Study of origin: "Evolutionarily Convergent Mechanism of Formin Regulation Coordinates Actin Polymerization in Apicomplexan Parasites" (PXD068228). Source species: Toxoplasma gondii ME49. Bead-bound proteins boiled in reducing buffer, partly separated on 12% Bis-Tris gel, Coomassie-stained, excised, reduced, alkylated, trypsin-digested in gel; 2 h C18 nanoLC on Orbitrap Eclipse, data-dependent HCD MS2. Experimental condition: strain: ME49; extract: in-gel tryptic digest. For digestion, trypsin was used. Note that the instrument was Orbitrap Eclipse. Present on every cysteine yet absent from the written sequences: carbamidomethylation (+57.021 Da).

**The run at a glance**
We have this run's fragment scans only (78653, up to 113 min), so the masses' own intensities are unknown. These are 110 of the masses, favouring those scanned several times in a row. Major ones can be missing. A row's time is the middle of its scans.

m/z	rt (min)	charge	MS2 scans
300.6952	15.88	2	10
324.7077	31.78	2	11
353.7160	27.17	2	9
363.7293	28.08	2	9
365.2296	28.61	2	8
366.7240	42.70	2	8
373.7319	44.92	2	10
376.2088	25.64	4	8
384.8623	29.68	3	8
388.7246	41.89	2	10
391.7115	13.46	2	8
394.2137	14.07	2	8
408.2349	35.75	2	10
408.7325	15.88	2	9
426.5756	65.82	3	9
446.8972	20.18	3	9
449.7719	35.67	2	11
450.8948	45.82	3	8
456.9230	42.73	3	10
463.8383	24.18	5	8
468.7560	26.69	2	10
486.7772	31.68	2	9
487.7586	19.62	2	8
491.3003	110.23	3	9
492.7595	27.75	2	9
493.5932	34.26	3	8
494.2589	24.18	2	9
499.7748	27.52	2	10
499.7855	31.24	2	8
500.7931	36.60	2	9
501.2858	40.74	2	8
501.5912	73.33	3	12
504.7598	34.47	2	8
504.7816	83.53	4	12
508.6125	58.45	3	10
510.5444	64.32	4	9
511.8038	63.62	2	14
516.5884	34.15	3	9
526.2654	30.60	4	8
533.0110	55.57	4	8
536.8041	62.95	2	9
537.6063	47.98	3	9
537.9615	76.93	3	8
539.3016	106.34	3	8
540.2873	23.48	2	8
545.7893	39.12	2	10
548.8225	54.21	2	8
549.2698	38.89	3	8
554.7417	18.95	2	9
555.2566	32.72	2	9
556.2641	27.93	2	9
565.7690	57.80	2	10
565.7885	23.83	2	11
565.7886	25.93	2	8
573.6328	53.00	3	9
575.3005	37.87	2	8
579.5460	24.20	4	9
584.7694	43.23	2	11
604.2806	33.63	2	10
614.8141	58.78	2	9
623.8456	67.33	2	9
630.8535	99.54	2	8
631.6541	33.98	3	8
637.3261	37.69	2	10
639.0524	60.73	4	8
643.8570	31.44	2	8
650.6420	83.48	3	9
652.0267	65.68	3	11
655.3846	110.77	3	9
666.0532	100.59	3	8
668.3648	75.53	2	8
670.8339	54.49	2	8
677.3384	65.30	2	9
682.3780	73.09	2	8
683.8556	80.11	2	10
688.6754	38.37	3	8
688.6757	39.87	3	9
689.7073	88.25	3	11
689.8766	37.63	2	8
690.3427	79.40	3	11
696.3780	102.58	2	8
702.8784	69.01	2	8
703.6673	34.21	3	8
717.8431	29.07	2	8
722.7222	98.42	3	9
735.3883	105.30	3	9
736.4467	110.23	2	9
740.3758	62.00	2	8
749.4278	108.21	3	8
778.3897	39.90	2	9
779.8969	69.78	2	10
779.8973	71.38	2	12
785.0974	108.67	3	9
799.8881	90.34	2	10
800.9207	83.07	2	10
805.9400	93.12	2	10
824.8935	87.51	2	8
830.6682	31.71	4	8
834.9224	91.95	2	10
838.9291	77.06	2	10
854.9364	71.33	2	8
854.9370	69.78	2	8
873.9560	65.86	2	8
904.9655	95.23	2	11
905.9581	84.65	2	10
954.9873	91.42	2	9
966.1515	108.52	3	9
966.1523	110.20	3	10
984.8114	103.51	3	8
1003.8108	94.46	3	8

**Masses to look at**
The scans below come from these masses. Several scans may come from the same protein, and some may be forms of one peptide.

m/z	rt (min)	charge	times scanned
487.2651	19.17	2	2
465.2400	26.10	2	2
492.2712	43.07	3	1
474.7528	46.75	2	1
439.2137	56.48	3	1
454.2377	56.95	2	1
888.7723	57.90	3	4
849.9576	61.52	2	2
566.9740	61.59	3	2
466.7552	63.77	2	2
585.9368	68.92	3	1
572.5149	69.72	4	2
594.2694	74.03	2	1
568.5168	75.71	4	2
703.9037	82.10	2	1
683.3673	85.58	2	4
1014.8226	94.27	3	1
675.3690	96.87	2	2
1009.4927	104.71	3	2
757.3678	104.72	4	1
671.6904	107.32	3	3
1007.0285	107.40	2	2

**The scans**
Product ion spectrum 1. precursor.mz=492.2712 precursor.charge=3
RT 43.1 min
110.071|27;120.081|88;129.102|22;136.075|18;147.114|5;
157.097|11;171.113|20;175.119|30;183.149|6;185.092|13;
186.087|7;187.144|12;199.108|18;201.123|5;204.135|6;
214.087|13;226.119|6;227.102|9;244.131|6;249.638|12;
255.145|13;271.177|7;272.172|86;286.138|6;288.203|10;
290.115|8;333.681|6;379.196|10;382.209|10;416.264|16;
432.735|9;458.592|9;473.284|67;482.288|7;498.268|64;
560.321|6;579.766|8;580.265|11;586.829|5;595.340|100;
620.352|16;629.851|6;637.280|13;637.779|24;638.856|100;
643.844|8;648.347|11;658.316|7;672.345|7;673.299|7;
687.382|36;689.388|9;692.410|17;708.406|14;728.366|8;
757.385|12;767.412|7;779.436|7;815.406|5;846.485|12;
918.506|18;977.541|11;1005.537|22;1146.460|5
Plausible peptides:
- TPSPERVPIPEPR | confident, 99%
Annotated peaks: 175.119 (y(1)), 272.172 (y(2)), 498.268 (y(4)), 249.638 (y(4)^2+), 708.406 (y(6)), 482.288 (y(8)^2+), 595.340 (y(10)^2+), 638.856 (y(11)^2+), 687.382 (y(12)^2+), 458.592 (y(12)^3+), 199.108 (b(2)), 286.138 (b(3)), 767.412 (b(7)), 432.735 (b(8)^2+), 977.541 (b(9)), 255.145 (y(2)-NH3), 473.284 (y(8)-H2O^2+), 586.829 (y(10)-NH3^2+), 629.851 (y(11)-H2O^2+), 171.113 (a(2)), 157.097 (internal PS-CO), 185.092 (internal PS), 227.102 (internal PE), 692.410 (internal PERVPI)

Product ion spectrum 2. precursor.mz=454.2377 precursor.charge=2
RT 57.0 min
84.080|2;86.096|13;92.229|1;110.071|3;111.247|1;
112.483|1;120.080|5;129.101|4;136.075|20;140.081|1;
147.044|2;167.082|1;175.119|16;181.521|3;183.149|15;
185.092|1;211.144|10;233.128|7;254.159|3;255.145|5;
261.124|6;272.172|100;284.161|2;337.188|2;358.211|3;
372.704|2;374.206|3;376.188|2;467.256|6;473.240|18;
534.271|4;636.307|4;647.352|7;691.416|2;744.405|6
Plausible peptides:
- YPLFDPR | confident, 99%
Annotated peaks: 175.119 (y(1)), 272.172 (y(2)), 534.271 (y(4)), 647.352 (y(5)), 744.405 (y(6)), 372.704 (y(6)^2+), 261.124 (b(2)), 374.206 (b(3)), 636.307 (b(5)), 254.159 (y(2)-H2O), 255.145 (y(2)-NH3), 233.128 (a(2)), 183.149 (internal PL-CO), 211.144 (internal PL), 358.211 (internal PLF), 376.188 (internal LFD), 473.240 (internal PLFD), 86.096 (immonium L/I), 120.080 (immonium F), 136.075 (immonium Y)

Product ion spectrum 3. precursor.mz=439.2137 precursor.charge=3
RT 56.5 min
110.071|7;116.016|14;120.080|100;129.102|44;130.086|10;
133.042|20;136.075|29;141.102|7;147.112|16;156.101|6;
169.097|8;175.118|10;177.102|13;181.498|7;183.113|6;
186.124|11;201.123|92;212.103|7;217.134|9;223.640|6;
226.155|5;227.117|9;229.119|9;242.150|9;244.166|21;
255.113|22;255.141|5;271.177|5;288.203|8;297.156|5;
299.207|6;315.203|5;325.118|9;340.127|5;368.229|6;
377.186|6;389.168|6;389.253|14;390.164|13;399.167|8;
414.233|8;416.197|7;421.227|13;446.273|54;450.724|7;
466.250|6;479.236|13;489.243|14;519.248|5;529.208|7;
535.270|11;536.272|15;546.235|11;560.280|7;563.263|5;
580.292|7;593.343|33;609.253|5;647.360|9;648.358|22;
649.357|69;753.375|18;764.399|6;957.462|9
Plausible peptides:
- NPFGFCFGGGKK | confident, 99%
Annotated peaks: 147.112 (y(1)), 389.253 (y(4)), 446.273 (y(5)), 223.640 (y(5)^2+), 593.343 (y(6)), 753.375 (y(7)), 377.186 (y(7)^2+), 450.724 (y(8)^2+), 957.462 (y(9)), 479.236 (y(9)^2+), 212.103 (b(2)), 416.197 (b(4)), 563.263 (b(5)), 129.102 (y(1)-H2O), 130.086 (y(1)-NH3), 315.203 (y(3)-NH3), 399.167 (b(4)-NH3), 546.235 (b(5)-NH3), 535.270 (a(5)), 609.253 (internal PFGFC), 120.080 (immonium F), 133.042 (immonium C(cam))

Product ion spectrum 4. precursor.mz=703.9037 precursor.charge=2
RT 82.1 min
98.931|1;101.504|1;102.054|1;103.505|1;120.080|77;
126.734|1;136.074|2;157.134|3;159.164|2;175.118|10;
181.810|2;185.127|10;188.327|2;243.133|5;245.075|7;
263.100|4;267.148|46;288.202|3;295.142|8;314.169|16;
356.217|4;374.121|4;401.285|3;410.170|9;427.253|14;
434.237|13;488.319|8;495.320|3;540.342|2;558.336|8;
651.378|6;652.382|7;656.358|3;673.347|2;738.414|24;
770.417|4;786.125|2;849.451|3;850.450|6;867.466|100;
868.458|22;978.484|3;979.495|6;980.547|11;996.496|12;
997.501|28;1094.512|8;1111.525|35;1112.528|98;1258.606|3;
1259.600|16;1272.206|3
Plausible peptides:
- ALELLPPDIQAAR | confident, 99%
Annotated peaks: 175.118 (y(1)), 558.336 (y(5)), 770.417 (y(7)), 867.466 (y(8)), 434.237 (y(8)^2+), 980.547 (y(9)), 185.127 (b(2)), 314.169 (b(3)), 427.253 (b(4)), 540.342 (b(5)), 849.451 (y(8)-H2O), 850.450 (y(8)-NH3), 157.134 (a(2)), 356.217 (internal LEL), 102.054 (immonium E)

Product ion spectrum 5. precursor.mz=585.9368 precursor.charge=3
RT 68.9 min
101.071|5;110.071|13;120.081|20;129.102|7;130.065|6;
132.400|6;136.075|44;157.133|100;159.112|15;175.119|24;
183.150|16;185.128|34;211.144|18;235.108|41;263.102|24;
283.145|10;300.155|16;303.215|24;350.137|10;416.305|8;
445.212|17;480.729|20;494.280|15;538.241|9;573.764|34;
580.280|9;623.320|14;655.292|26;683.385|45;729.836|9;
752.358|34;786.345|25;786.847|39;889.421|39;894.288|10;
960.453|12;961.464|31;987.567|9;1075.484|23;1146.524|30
Plausible peptides:
- AIDFYADAHEEFTAR | confident, 99%
Annotated peaks: 175.119 (y(1)), 494.280 (y(4)), 623.320 (y(5)), 752.358 (y(6)), 889.421 (y(7)), 445.212 (y(7)^2+), 960.453 (y(8)), 480.729 (y(8)^2+), 1075.484 (y(9)), 538.241 (y(9)^2+), 1146.524 (y(10)), 573.764 (y(10)^2+), 655.292 (y(11)^2+), 786.345 (y(13)^2+), 185.128 (b(2)), 300.155 (b(3)), 157.133 (a(2)), 235.108 (internal YA), 263.102 (internal DF), 350.137 (internal YAD), 110.071 (immonium H), 120.081 (immonium F), 136.075 (immonium Y), 786.847 (y(13)^2+ M+1)

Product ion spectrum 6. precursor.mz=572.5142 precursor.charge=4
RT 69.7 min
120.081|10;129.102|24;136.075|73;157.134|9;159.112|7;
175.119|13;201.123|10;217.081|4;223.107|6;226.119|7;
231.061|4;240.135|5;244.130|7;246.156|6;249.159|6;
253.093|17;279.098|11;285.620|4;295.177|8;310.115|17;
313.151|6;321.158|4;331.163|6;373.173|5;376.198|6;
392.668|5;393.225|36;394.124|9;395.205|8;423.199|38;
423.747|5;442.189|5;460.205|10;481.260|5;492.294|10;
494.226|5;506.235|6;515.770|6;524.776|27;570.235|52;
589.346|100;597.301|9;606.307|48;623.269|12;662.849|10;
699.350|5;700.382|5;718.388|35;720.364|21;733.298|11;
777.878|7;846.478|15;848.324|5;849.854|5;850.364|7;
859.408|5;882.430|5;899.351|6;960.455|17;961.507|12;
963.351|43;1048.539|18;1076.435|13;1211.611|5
Plausible peptides:
- DHGLM(+15.99)YDDLYSDKEPVFAR | confident, 99%
Annotated peaks: 175.119 (y(1)), 246.156 (y(2)), 393.225 (y(3)), 492.294 (y(4)), 589.346 (y(5)), 295.177 (y(5)^2+), 718.388 (y(6)), 846.478 (y(7)), 423.747 (y(7)^2+), 961.507 (y(8)), 481.260 (y(8)^2+), 1048.539 (y(9)), 524.776 (y(9)^2+), 1211.611 (y(10)), 606.307 (y(10)^2+), 662.849 (y(11)^2+), 720.364 (y(12)^2+), 777.878 (y(13)^2+), 859.408 (y(14)^2+), 253.093 (b(2)), 310.115 (b(3)), 423.199 (b(4)), 570.235 (b(5)), 285.620 (b(5)^2+), 733.298 (b(6)), 848.324 (b(7)), 963.351 (b(8)), 1076.435 (b(9)), 849.854 (b(14)^2+), 376.198 (y(3)-NH3), 700.382 (y(6)-H2O), 515.770 (y(9)-H2O^2+), 597.301 (y(10)-H2O^2+), 506.235 (b(5)-CH4SO), 899.351 (b(8)-CH4SO), 395.205 (a(4)), 231.061 (internal DD), 244.130 (internal DK), 279.098 (internal YD), 313.151 (internal SDK-H2O), 331.163 (internal SDK), 373.173 (internal DKE), 394.124 (internal YDD), 460.205 (internal SDKE), 494.226 (internal YSDK), 120.081 (immonium F), 136.075 (immonium Y)

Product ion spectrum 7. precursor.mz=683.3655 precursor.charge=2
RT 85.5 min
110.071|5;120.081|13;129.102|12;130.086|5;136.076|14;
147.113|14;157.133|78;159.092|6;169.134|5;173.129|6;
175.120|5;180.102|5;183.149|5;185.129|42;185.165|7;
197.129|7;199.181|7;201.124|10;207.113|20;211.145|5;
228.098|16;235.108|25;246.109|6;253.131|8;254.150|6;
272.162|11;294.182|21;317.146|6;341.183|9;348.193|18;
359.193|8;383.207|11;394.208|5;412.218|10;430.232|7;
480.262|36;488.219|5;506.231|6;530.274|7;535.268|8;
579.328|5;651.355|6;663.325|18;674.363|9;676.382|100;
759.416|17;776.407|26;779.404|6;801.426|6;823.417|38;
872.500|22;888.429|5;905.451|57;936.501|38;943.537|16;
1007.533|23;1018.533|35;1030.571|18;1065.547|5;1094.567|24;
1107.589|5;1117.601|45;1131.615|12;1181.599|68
Plausible peptides:
- ALSSALM(+15.99)PVWFK | confident, 99%
Annotated peaks: 147.113 (y(1)), 294.182 (y(2)), 480.262 (y(3)), 579.328 (y(4)), 676.382 (y(5)), 823.417 (y(6)), 412.218 (y(6)^2+), 936.501 (y(7)), 1007.533 (y(8)), 1094.567 (y(9)), 1181.599 (y(10)), 185.129 (b(2)), 272.162 (b(3)), 359.193 (b(4)), 430.232 (b(5)), 129.102 (y(1)-H2O), 130.086 (y(1)-NH3), 759.416 (y(6)-CH4SO), 872.500 (y(7)-CH4SO), 943.537 (y(8)-CH4SO), 1030.571 (y(9)-CH4SO), 1117.601 (y(10)-CH4SO), 254.150 (b(3)-H2O), 341.183 (b(4)-H2O), 157.133 (a(2)), 674.363 (precursor-H2O^2+), 169.134 (internal PV-CO), 173.129 (internal LS-CO), 197.129 (internal PV), 201.124 (internal LS), 228.098 (internal SSA-H2O), 246.109 (internal SSA), 383.207 (internal PVW), 530.274 (internal PVWF), 120.081 (immonium F), 159.092 (immonium W)

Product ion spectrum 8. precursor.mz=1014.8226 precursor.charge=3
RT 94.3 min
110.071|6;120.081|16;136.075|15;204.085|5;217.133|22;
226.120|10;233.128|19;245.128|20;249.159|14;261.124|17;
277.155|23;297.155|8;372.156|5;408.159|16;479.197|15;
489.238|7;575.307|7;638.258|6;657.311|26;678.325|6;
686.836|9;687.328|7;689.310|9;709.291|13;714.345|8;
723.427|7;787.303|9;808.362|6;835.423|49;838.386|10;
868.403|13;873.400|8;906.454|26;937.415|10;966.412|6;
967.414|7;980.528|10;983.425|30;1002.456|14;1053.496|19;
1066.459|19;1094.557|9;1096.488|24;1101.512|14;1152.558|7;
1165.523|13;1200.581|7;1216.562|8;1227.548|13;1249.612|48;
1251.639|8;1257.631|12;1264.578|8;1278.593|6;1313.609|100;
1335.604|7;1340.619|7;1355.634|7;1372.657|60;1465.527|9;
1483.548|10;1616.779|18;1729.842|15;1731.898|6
Plausible peptides:
- LYLPVHEQNYDPFIPYM(+15.99)APYVEEAK | confident, 99%
Annotated peaks: 575.307 (y(5)), 835.423 (y(7)), 906.454 (y(8)), 1053.496 (y(9)), 1216.562 (y(10)), 1313.609 (y(11)), 657.311 (y(11)^2+), 1278.593 (y(21)^2+), 277.155 (b(2)), 723.427 (b(6)), 980.528 (b(8)), 1094.557 (b(9)), 1257.631 (b(10)), 1372.657 (b(11)), 686.836 (b(11)^2+), 1616.779 (b(13)), 1729.842 (b(14)), 1152.558 (y(10)-CH4SO), 1249.612 (y(11)-CH4SO), 1355.634 (b(11)-NH3), 678.325 (b(11)-NH3^2+), 249.159 (a(2)), 217.133 (internal PF-CO), 233.128 (internal PY-CO), 245.128 (internal PF), 261.124 (internal PY), 372.156 (internal EQN), 408.159 (internal PYM(+15.99)), 479.197 (internal PYM(+15.99)A), 489.238 (internal PYVE), 110.071 (immonium H), 120.081 (immonium F), 136.075 (immonium Y)

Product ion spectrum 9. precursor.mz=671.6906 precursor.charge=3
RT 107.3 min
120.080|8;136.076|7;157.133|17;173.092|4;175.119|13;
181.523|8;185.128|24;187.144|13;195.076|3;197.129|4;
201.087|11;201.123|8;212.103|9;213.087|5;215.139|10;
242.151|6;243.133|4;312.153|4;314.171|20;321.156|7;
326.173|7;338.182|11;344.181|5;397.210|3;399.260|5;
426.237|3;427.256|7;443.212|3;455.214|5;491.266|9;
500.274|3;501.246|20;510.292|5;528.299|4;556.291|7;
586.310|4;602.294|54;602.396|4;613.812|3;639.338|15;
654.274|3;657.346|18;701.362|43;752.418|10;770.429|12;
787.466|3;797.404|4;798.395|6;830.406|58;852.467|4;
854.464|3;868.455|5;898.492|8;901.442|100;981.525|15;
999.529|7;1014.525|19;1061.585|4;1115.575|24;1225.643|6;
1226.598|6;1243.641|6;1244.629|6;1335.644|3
Plausible peptides:
- LAELETLQTLAEVTYYR | confident, 99%
Annotated peaks: 175.119 (y(1)), 338.182 (y(2)), 501.246 (y(3)), 602.294 (y(4)), 701.362 (y(5)), 830.406 (y(6)), 901.442 (y(7)), 1014.525 (y(8)), 1115.575 (y(9)), 1243.641 (y(10)), 185.128 (b(2)), 314.171 (b(3)), 427.256 (b(4)), 657.346 (b(6)), 770.429 (b(7)), 898.492 (b(8)), 999.529 (b(9)), 321.156 (y(2)-NH3), 1226.598 (y(10)-NH3), 613.812 (y(10)-NH3^2+), 639.338 (b(6)-H2O), 752.418 (b(7)-H2O), 981.525 (b(9)-H2O), 157.133 (a(2)), 399.260 (a(4)), 173.092 (internal AE-CO), 187.144 (internal TL-CO), 197.129 (internal TL-H2O), 201.087 (internal AE), 201.123 (internal VT), 215.139 (internal TL), 242.151 (internal LQ), 243.133 (internal EL), 326.173 (internal LET-H2O), 344.181 (internal LET), 443.212 (internal AELE), 136.076 (immonium Y)

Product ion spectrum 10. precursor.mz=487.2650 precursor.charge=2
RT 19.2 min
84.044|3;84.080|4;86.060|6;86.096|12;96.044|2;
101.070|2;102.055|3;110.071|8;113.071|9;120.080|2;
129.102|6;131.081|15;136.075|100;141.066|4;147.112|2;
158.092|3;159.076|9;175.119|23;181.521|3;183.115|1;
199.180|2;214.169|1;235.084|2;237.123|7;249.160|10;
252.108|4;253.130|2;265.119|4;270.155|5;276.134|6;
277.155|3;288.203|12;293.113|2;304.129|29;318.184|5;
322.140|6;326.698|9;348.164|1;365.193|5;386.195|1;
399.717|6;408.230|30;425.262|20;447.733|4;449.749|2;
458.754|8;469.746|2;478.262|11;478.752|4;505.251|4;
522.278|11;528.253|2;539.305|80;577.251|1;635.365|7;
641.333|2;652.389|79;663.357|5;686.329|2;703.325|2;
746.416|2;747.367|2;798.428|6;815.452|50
Plausible peptides:
- GTYLNHLR | confident, 99%
Annotated peaks: 175.119 (y(1)), 288.203 (y(2)), 425.262 (y(3)), 539.305 (y(4)), 270.155 (y(4)^2+), 652.389 (y(5)), 326.698 (y(5)^2+), 815.452 (y(6)), 408.230 (y(6)^2+), 458.754 (y(7)^2+), 159.076 (b(2)), 322.140 (b(3)), 686.329 (b(6)), 158.092 (y(1)-NH3), 522.278 (y(4)-NH3), 635.365 (y(5)-NH3), 318.184 (y(5)-NH3^2+), 798.428 (y(6)-NH3), 399.717 (y(6)-NH3^2+), 449.749 (y(7)-H2O^2+), 141.066 (b(2)-H2O), 304.129 (b(3)-H2O), 131.081 (a(2)), 478.262 (precursor-H2O^2+), 478.752 (precursor-NH3^2+), 237.123 (internal TY-CO), 249.160 (internal YL-CO), 252.108 (internal NH), 265.119 (internal TY), 277.155 (internal YL), 365.193 (internal LNH), 528.253 (internal YLNH), 86.096 (immonium L/I), 110.071 (immonium H), 136.075 (immonium Y)

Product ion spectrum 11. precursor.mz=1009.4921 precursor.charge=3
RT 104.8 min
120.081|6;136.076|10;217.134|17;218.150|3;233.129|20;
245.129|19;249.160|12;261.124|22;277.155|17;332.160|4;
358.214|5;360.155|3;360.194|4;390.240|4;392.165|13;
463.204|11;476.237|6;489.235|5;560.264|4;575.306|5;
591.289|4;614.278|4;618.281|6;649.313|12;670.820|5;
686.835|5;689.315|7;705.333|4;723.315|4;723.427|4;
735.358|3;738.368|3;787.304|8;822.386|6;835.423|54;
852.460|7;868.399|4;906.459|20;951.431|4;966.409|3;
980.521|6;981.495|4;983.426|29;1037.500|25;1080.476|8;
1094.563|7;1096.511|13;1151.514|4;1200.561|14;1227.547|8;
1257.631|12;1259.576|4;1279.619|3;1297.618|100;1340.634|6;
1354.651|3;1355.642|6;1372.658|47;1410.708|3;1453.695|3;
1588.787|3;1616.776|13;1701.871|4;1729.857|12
Compared with scan 8, the neutral mass is about 15.99 Da lighter. Recurring here: that scan's b(10), b(11), b(11)^2+, b(13), b(14), y(5), y(7) and y(8). Moved by the same mass, divided by the ion's charge: scan 8's y(9) to 1037.500, y(10) to 1200.561, y(11) to 1297.618, y(11)^2+ to 649.313.
Plausible peptides:
- LYLPVHEQNYDPFIPYMAPYVEEAK | confident, 99%
Annotated peaks: 218.150 (y(2)), 476.237 (y(4)), 575.306 (y(5)), 738.368 (y(6)), 835.423 (y(7)), 906.459 (y(8)), 1037.500 (y(9)), 1200.561 (y(10)), 1297.618 (y(11)), 649.313 (y(11)^2+), 1410.708 (y(12)), 277.155 (b(2)), 390.240 (b(3)), 723.427 (b(6)), 852.460 (b(7)), 980.521 (b(8)), 1094.563 (b(9)), 1257.631 (b(10)), 1372.658 (b(11)), 686.835 (b(11)^2+), 735.358 (b(12)^2+), 1616.776 (b(13)), 1729.857 (b(14)), 1340.634 (b(22)^2+), 1279.619 (y(11)-H2O), 1354.651 (b(11)-H2O), 1355.642 (b(11)-NH3), 249.160 (a(2)), 1588.787 (a(13)), 1701.871 (a(14)), 217.134 (internal PF-CO), 233.129 (internal PY-CO), 245.129 (internal PF), 261.124 (internal PY), 332.160 (internal APY), 358.214 (internal PFI), 360.155 (internal DPF), 360.194 (internal PYV), 392.165 (internal PYM), 463.204 (internal PYMA), 489.235 (internal PYVE), 591.289 (internal PVHEQ), 618.281 (internal PYVEE), 689.315 (internal PYVEEA), 705.333 (internal PVHEQN), 723.315 (internal PYMAPY), 120.081 (immonium F), 136.076 (immonium Y)

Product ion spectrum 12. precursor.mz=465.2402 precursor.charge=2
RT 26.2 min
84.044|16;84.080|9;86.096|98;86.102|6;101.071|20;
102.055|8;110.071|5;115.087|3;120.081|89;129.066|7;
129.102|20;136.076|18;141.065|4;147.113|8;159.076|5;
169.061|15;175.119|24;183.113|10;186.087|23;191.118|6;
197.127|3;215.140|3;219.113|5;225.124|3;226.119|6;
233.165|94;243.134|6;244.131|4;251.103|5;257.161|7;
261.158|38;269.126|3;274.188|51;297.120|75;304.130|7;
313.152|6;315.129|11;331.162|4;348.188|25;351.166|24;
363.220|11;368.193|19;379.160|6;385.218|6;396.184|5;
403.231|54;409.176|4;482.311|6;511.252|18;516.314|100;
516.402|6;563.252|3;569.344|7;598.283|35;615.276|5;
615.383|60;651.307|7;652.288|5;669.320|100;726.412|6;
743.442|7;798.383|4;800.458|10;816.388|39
Plausible peptides:
- LFASYSNK | confident, 99%
Annotated peaks: 147.113 (y(1)), 348.188 (y(3)), 511.252 (y(4)), 598.283 (y(5)), 816.388 (y(7)), 261.158 (b(2)), 669.320 (b(6)), 129.102 (y(1)-H2O), 244.131 (y(2)-NH3), 331.162 (y(3)-NH3), 652.288 (y(6)-NH3), 798.383 (y(7)-H2O), 651.307 (b(6)-H2O), 233.165 (a(2)), 141.065 (internal AS-H2O), 159.076 (internal AS), 191.118 (internal FA-CO), 219.113 (internal FA), 251.103 (internal SY), 84.080 (immonium K-NH3), 86.096 (immonium L/I), 120.081 (immonium F), 136.076 (immonium Y)
Probable second peptide in the scan: EGQVLEVR [z=2] - 175.119 (y(1)), 274.188 (y(2)), 315.129 (b(3)), 403.231 (y(3)), 516.314 (y(4)), 615.383 (y(5)), 743.442 (y(6)), 800.458 (y(7))

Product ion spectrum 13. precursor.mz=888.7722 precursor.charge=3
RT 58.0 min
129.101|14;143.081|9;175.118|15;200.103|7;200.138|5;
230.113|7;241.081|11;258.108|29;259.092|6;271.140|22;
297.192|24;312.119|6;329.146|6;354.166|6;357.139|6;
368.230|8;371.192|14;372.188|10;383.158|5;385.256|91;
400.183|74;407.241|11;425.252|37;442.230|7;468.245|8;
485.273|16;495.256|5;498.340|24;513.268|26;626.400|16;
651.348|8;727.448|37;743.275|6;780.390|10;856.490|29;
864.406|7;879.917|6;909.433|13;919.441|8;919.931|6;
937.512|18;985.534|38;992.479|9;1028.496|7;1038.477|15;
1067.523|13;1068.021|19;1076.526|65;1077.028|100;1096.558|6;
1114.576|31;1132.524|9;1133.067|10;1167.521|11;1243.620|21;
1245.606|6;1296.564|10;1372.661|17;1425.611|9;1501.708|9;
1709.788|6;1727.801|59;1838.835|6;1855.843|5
Plausible peptides:
- AAQEIPAKQPEEEEEEETQIPLR | confident, 99%
Annotated peaks: 175.118 (y(1)), 385.256 (y(3)), 498.340 (y(4)), 626.400 (y(5)), 727.448 (y(6)), 856.490 (y(7)), 985.534 (y(8)), 1114.576 (y(9)), 1243.620 (y(10)), 1372.661 (y(11)), 1501.708 (y(12)), 1727.801 (y(14)), 864.406 (y(14)^2+), 1855.843 (y(15)), 992.479 (y(16)^2+), 1076.526 (y(18)^2+), 1133.067 (y(19)^2+), 143.081 (b(2)), 271.140 (b(3)), 400.183 (b(4)), 513.268 (b(5)), 937.512 (b(9)), 1245.606 (b(22)^2+), 368.230 (y(3)-NH3), 1096.558 (y(9)-H2O), 1709.788 (y(14)-H2O), 1838.835 (y(15)-NH3), 1067.523 (y(18)-H2O^2+), 1068.021 (y(18)-NH3^2+), 383.158 (b(4)-NH3), 495.256 (b(5)-H2O), 372.188 (a(4)), 485.273 (a(5)), 200.103 (internal AQ), 200.138 (internal AK), 230.113 (internal TQ), 241.081 (internal EE-H2O), 258.108 (internal QE), 259.092 (internal EE), 297.192 (internal PAK), 329.146 (internal AQE), 371.192 (internal QEI), 425.252 (internal PAKQ), 442.230 (internal AQEI), 468.245 (internal QEIP), 651.348 (internal PAKQPE), 743.275 (internal PEEEEE), 1077.028 (y(18)^2+ M+1)

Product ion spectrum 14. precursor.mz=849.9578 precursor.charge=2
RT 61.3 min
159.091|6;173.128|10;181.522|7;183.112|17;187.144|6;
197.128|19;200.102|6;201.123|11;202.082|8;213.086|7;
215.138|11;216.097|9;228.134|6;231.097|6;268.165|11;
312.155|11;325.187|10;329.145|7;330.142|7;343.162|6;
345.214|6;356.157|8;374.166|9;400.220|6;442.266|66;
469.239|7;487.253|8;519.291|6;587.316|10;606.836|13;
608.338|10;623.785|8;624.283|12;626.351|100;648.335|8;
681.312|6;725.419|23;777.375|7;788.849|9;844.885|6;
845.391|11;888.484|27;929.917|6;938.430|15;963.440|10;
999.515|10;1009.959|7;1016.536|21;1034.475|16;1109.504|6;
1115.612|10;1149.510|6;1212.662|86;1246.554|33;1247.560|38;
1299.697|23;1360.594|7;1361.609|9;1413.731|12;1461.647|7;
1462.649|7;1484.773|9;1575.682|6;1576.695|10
Plausible peptides:
- ITANSPVQYVPSPPTK | confident, 99%
Annotated peaks: 345.214 (y(3)), 442.266 (y(4)), 626.351 (y(6)), 725.419 (y(7)), 888.484 (y(8)), 1016.536 (y(9)), 1115.612 (y(10)), 1212.662 (y(11)), 606.836 (y(11)^2+), 1299.697 (y(12)), 1413.731 (y(13)), 1484.773 (y(14)), 215.138 (b(2)), 400.220 (b(4)), 487.253 (b(5)), 608.338 (y(6)-H2O), 999.515 (y(9)-NH3), 197.128 (b(2)-H2O), 268.165 (b(3)-H2O), 469.239 (b(5)-H2O), 187.144 (a(2)), 202.082 (internal NS), 228.134 (internal VQ), 325.187 (internal PVQ), 374.166 (internal TANS), 587.316 (internal PVQYV)

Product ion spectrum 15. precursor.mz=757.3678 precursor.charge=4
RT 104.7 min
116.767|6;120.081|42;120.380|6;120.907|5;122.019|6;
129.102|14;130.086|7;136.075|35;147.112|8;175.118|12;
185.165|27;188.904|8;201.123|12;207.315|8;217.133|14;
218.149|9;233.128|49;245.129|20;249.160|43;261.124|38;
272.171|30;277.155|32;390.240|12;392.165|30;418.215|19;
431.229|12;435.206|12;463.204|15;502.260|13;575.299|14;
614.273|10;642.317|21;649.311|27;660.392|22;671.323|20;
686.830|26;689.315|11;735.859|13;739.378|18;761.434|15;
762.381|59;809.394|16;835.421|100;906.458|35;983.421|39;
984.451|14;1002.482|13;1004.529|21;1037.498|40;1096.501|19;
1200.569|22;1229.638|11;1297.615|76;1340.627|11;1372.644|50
The same neutral mass as scan 11, in a different charge state and at about the same time. Shared peaks include that scan's y(2), y(5), y(7), y(8), y(9), y(10), y(11) and y(11)^2+.
Plausible peptides:
- LYLPVHEQNYDPFIPYMAPYVEEAK | probable, 90%
Annotated peaks: 147.112 (y(1)), 218.149 (y(2)), 575.299 (y(5)), 835.421 (y(7)), 418.215 (y(7)^2+), 906.458 (y(8)), 1037.498 (y(9)), 1200.569 (y(10)), 1297.615 (y(11)), 649.311 (y(11)^2+), 277.155 (b(2)), 390.240 (b(3)), 1372.644 (b(11)), 686.830 (b(11)^2+), 129.102 (y(1)-H2O), 130.086 (y(1)-NH3), 201.123 (y(2)-NH3), 249.160 (a(2)), 217.133 (internal PF-CO), 233.128 (internal PY-CO), 245.129 (internal PF), 261.124 (internal PY), 392.165 (internal PYM), 431.229 (internal APYV), 463.204 (internal PYMA), 689.315 (internal PYVEEA), 120.081 (immonium F), 136.075 (immonium Y)

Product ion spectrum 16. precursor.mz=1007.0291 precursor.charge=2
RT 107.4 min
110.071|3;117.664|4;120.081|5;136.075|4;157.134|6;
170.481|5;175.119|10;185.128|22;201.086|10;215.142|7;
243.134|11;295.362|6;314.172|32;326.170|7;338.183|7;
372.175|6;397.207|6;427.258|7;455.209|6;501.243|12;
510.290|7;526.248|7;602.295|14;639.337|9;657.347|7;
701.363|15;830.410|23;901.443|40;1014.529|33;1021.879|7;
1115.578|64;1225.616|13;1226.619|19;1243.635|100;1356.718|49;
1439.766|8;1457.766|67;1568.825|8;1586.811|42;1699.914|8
Same neutral mass as scan 9, in a different charge state and at about the same time. Recurring here: scan 9's y(3), y(4), y(5), y(6), y(7), y(8), y(9) and y(10).
Plausible peptides:
- LAELETLQTLAEVTYYR | confident, 99%
Annotated peaks: 175.119 (y(1)), 338.183 (y(2)), 501.243 (y(3)), 602.295 (y(4)), 701.363 (y(5)), 830.410 (y(6)), 901.443 (y(7)), 1014.529 (y(8)), 1115.578 (y(9)), 1243.635 (y(10)), 1356.718 (y(11)), 1457.766 (y(12)), 1586.811 (y(13)), 185.128 (b(2)), 314.172 (b(3)), 427.258 (b(4)), 657.347 (b(6)), 1225.616 (y(10)-H2O), 1226.619 (y(10)-NH3), 1439.766 (y(12)-H2O), 639.337 (b(6)-H2O), 157.134 (a(2)), 201.086 (internal AE), 243.134 (internal EL), 372.175 (internal ELE), 136.075 (immonium Y)

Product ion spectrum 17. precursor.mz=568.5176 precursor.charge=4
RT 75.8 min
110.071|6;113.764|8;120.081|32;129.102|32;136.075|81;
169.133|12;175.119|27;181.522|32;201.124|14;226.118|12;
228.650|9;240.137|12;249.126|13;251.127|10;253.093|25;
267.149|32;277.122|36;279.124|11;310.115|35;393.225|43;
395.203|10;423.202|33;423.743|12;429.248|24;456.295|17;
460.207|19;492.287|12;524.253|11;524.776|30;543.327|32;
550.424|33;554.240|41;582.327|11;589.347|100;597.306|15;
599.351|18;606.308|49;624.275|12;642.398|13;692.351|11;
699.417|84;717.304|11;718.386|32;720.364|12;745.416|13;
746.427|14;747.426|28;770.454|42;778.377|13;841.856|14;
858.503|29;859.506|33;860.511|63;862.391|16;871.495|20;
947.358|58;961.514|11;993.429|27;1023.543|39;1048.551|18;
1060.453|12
Relative to scan 6, this peptide measures about 15.99 Da lighter. The peaks in common include scan 6's y(5), y(6), y(7)^2+, y(8), y(9), y(9)^2+, y(10)^2+ and y(12)^2+. Moved by the same mass, divided by the ion's charge: scan 6's b(5) to 554.240, b(6) to 717.304, b(8) to 947.358, b(9) to 1060.453, b(14)^2+ to 841.856.
Plausible peptides:
- DHGLMYDDLYSDKEPVFAR | confident, 99%
Annotated peaks: 175.119 (y(1)), 393.225 (y(3)), 492.287 (y(4)), 589.347 (y(5)), 718.386 (y(6)), 423.743 (y(7)^2+), 961.514 (y(8)), 1048.551 (y(9)), 524.776 (y(9)^2+), 606.308 (y(10)^2+), 720.364 (y(12)^2+), 253.093 (b(2)), 310.115 (b(3)), 423.202 (b(4)), 554.240 (b(5)), 717.304 (b(6)), 947.358 (b(8)), 1060.453 (b(9)), 841.856 (b(14)^2+), 597.306 (y(10)-H2O^2+), 395.203 (a(4)), 460.207 (internal SDKE), 110.071 (immonium H), 120.081 (immonium F), 136.075 (immonium Y)

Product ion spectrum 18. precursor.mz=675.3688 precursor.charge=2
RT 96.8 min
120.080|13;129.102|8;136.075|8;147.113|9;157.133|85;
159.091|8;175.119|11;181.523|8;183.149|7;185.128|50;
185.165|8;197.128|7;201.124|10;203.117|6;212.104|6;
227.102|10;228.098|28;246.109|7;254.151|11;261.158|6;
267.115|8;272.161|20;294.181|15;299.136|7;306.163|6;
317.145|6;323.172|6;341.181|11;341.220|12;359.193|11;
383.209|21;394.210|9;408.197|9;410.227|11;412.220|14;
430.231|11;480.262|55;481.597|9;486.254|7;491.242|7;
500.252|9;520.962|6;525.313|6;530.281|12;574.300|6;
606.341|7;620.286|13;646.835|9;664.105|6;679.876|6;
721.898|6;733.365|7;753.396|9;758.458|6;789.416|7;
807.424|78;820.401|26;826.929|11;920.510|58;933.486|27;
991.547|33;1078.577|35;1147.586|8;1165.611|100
Against scan 7, the neutral mass is about 15.99 Da lighter. The peaks in common include scan 7's b(2), b(3), b(4), b(5), y(1), y(2) and y(3). Shifted by that mass: scan 7's y(6) to 807.424, y(7) to 920.510, y(8) to 991.547, y(9) to 1078.577, y(10) to 1165.611.
Plausible peptides:
- ALSSALMPVWFK | confident, 98%
Annotated peaks: 147.113 (y(1)), 294.181 (y(2)), 480.262 (y(3)), 807.424 (y(6)), 920.510 (y(7)), 991.547 (y(8)), 1078.577 (y(9)), 1165.611 (y(10)), 185.128 (b(2)), 272.161 (b(3)), 359.193 (b(4)), 430.231 (b(5)), 129.102 (y(1)-H2O), 574.300 (y(10)-H2O^2+), 254.151 (b(3)-H2O), 341.181 (b(4)-H2O), 412.220 (b(5)-H2O), 753.396 (b(8)-H2O), 157.133 (a(2)), 197.128 (internal PV), 201.124 (internal LS), 228.098 (internal SSA-H2O), 246.109 (internal SSA), 383.209 (internal PVW), 530.281 (internal PVWF), 120.080 (immonium F), 159.091 (immonium W)

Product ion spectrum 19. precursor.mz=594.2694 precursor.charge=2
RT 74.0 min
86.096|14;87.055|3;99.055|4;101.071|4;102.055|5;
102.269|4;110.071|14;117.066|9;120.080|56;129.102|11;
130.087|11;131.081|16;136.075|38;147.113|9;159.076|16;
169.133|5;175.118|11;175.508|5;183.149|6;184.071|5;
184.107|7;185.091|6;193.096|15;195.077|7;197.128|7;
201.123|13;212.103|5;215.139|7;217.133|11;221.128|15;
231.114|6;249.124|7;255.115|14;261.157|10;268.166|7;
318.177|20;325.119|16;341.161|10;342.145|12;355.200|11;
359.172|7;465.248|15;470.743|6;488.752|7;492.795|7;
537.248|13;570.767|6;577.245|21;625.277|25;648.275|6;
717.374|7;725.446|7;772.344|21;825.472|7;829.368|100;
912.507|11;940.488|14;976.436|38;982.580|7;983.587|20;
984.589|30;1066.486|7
Against scan 3, the neutral mass is about 128.10 Da lighter. Recurring here: that scan's b(2) and y(1). Shifted by that mass: scan 3's y(4) to 261.157 (y(3) here), y(5) to 318.177 (y(4) here), y(6) to 465.248 (y(5) here), y(7) to 625.277 (y(6) here), y(9) to 829.368 (y(8) here).
Plausible peptides:
- NPFGFCFGGGK | confident, 99%
Annotated peaks: 147.113 (y(1)), 261.157 (y(3)), 318.177 (y(4)), 465.248 (y(5)), 625.277 (y(6)), 772.344 (y(7)), 829.368 (y(8)), 976.436 (y(9)), 537.248 (y(10)^2+), 212.103 (b(2)), 359.172 (b(3)), 129.102 (y(1)-H2O), 130.087 (y(1)-NH3), 195.077 (b(2)-NH3), 341.161 (b(3)-H2O), 342.145 (b(3)-NH3), 87.055 (a(1)), 184.107 (a(2)), 120.080 (immonium F)

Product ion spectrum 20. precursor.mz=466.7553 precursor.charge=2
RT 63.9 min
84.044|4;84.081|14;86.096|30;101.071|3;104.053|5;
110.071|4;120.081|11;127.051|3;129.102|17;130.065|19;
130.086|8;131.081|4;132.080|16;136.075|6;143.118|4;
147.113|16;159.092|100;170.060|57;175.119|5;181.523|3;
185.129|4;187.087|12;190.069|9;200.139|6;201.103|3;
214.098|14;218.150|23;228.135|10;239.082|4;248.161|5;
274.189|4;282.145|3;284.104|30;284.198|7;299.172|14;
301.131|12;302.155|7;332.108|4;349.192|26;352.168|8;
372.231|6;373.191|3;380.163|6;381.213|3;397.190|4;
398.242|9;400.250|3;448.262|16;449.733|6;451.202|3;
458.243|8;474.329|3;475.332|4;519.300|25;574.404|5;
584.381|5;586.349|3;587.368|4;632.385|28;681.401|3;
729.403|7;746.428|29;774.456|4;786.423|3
Plausible peptides:
- WNLAVMAK | confident, 99%
Annotated peaks: 147.113 (y(1)), 218.150 (y(2)), 349.192 (y(3)), 448.262 (y(4)), 519.300 (y(5)), 632.385 (y(6)), 746.428 (y(7)), 301.131 (b(2)), 129.102 (y(1)-H2O), 130.086 (y(1)-NH3), 200.139 (y(2)-H2O), 729.403 (y(7)-NH3), 284.104 (b(2)-NH3), 397.190 (b(3)-NH3), 458.243 (precursor-NH3^2+), 185.129 (internal LA), 228.135 (internal NL), 284.198 (internal LAV), 299.172 (internal NLA), 302.155 (internal AVM), 373.191 (internal AVMA), 398.242 (internal NLAV), 84.081 (immonium K-NH3), 86.096 (immonium L/I), 104.053 (immonium M), 159.092 (immonium W)

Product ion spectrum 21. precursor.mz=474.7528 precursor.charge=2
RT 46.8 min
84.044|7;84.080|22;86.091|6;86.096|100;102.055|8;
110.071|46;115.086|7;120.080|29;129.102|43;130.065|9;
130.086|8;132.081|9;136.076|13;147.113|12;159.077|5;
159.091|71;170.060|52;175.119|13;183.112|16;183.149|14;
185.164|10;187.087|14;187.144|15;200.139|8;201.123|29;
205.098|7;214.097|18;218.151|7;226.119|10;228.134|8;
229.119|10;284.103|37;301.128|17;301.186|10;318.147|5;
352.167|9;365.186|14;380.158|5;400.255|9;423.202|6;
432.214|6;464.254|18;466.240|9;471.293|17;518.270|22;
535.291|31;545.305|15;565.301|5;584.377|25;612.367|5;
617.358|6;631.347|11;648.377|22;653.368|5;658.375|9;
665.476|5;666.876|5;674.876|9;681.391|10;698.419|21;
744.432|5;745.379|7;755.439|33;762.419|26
Against scan 20, the neutral mass is about 16.00 Da heavier. The peaks in common include that scan's b(2), y(1) and y(2). Moved by the same mass: that scan's y(3) to 365.186, y(4) to 464.254, y(5) to 535.291, y(6) to 648.377, y(7) to 762.419.
Plausible peptides:
- WNLAVM(+15.99)AK | confident, 99%
Annotated peaks: 147.113 (y(1)), 218.151 (y(2)), 365.186 (y(3)), 464.254 (y(4)), 535.291 (y(5)), 648.377 (y(6)), 762.419 (y(7)), 301.128 (b(2)), 129.102 (y(1)-H2O), 130.086 (y(1)-NH3), 200.139 (y(2)-H2O), 201.123 (y(2)-NH3), 301.186 (y(3)-CH4SO), 400.255 (y(4)-CH4SO), 471.293 (y(5)-CH4SO), 518.270 (y(5)-NH3), 584.377 (y(6)-CH4SO), 631.347 (y(6)-NH3), 698.419 (y(7)-CH4SO), 284.103 (b(2)-NH3), 466.240 (precursor-NH3^2+), 228.134 (internal NL), 318.147 (internal AVM(+15.99)), 84.080 (immonium K-NH3), 86.096 (immonium L/I), 159.091 (immonium W)

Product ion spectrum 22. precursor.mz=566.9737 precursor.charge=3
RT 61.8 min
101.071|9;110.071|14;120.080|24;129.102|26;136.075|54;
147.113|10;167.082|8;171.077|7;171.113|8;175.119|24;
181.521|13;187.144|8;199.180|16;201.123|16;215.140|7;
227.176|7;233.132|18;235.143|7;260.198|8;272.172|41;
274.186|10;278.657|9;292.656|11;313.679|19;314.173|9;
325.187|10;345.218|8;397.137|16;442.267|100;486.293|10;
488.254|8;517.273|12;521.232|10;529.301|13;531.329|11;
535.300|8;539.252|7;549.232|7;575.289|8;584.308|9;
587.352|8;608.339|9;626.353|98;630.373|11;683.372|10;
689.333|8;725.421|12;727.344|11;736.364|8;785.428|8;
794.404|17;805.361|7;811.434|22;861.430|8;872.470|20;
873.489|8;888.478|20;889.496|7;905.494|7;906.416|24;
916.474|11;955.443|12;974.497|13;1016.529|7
The same neutral mass as scan 14, in a different charge state and at about the same time. Recurring here: that scan's b(2), y(3), y(4), y(6), y(7), y(8) and y(9).
Plausible peptides:
- ITANSPVQYVPSPPTK | confident, 99%
Annotated peaks: 147.113 (y(1)), 345.218 (y(3)), 442.267 (y(4)), 529.301 (y(5)), 626.353 (y(6)), 313.679 (y(6)^2+), 725.421 (y(7)), 888.478 (y(8)), 1016.529 (y(9)), 215.140 (b(2)), 584.308 (b(6)), 683.372 (b(7)), 811.434 (b(8)), 974.497 (b(9)), 129.102 (y(1)-H2O), 608.339 (y(6)-H2O), 794.404 (b(8)-NH3), 187.144 (a(2)), 325.187 (internal PVQ), 488.254 (internal PVQY), 101.071 (immonium Q), 136.075 (immonium Y)

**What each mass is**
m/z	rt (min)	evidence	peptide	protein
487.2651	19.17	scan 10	GTYLNHLR	Ubiquinol-cytochrome c reductase (A0A125YYJ5)
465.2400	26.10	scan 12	LFASYSNK	Ubiquinol-cytochrome c reductase (A0A125YYJ5)
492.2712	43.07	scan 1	TPSPERVPIPEPR	Uncharacterized protein (A0A125YH80)
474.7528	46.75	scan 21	WNLAVM(+15.99)AK	Ubiquinol-cytochrome c reductase (A0A125YYJ5)
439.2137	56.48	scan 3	NPFGFCFGGGKK	Uncharacterized protein (A0A125YH80)
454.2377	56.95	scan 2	YPLFDPR	Uncharacterized protein (A0A125YH80)
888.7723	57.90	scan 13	AAQEIPAKQPEEEEEEETQIPLR	Uncharacterized protein (A0A125YH80)
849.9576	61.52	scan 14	ITANSPVQYVPSPPTK	Ubiquinol-cytochrome c reductase (A0A125YYJ5)
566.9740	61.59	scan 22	ITANSPVQYVPSPPTK	Ubiquinol-cytochrome c reductase (A0A125YYJ5)
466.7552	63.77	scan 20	WNLAVMAK	Ubiquinol-cytochrome c reductase (A0A125YYJ5)
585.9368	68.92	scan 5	AIDFYADAHEEFTAR	Uncharacterized protein (A0A125YH80)
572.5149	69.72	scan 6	DHGLM(+15.99)YDDLYSDKEPVFAR	Ubiquinol-cytochrome c reductase (A0A125YYJ5)
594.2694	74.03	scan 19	NPFGFCFGGGK	Uncharacterized protein (A0A125YH80)
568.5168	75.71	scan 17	DHGLMYDDLYSDKEPVFAR	Ubiquinol-cytochrome c reductase (A0A125YYJ5)
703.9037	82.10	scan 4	ALELLPPDIQAAR	Ubiquinol-cytochrome c reductase (A0A125YYJ5)
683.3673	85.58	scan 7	ALSSALM(+15.99)PVWFK	Ubiquinol-cytochrome c reductase (A0A125YYJ5)
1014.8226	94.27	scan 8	LYLPVHEQNYDPFIPYM(+15.99)APYVEEAK	Ubiquinol-cytochrome c reductase (A0A125YYJ5)
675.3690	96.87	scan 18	ALSSALMPVWFK	Ubiquinol-cytochrome c reductase (A0A125YYJ5)
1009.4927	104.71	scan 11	LYLPVHEQNYDPFIPYMAPYVEEAK	Ubiquinol-cytochrome c reductase (A0A125YYJ5)
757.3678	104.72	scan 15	LYLPVHEQNYDPFIPYMAPYVEEAK	Ubiquinol-cytochrome c reductase (A0A125YYJ5)
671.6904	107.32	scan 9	LAELETLQTLAEVTYYR	Uncharacterized protein (A0A125YH80)
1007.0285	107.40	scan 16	LAELETLQTLAEVTYYR	Uncharacterized protein (A0A125YH80)

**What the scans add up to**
- Scans 1, 2, 3, 5, 9, 13, 16 and 19: 7 peptides of Uncharacterized protein (TGME49_246940, A0A125YH80). These scans cover residues 6-17, 26-55, 218-230, 316-332 and 351-365 of its 393 residues.
- Scans 4, 6, 7, 8, 10, 11, 12, 14, 15, 17, 18, 20, 21 and 22: 8 peptides of Ubiquinol-cytochrome c reductase (TGME49_288750, A0A125YYJ5). These scans cover residues 11-34, 40-51, 60-67, 71-102 and 109-141 of its 234 residues.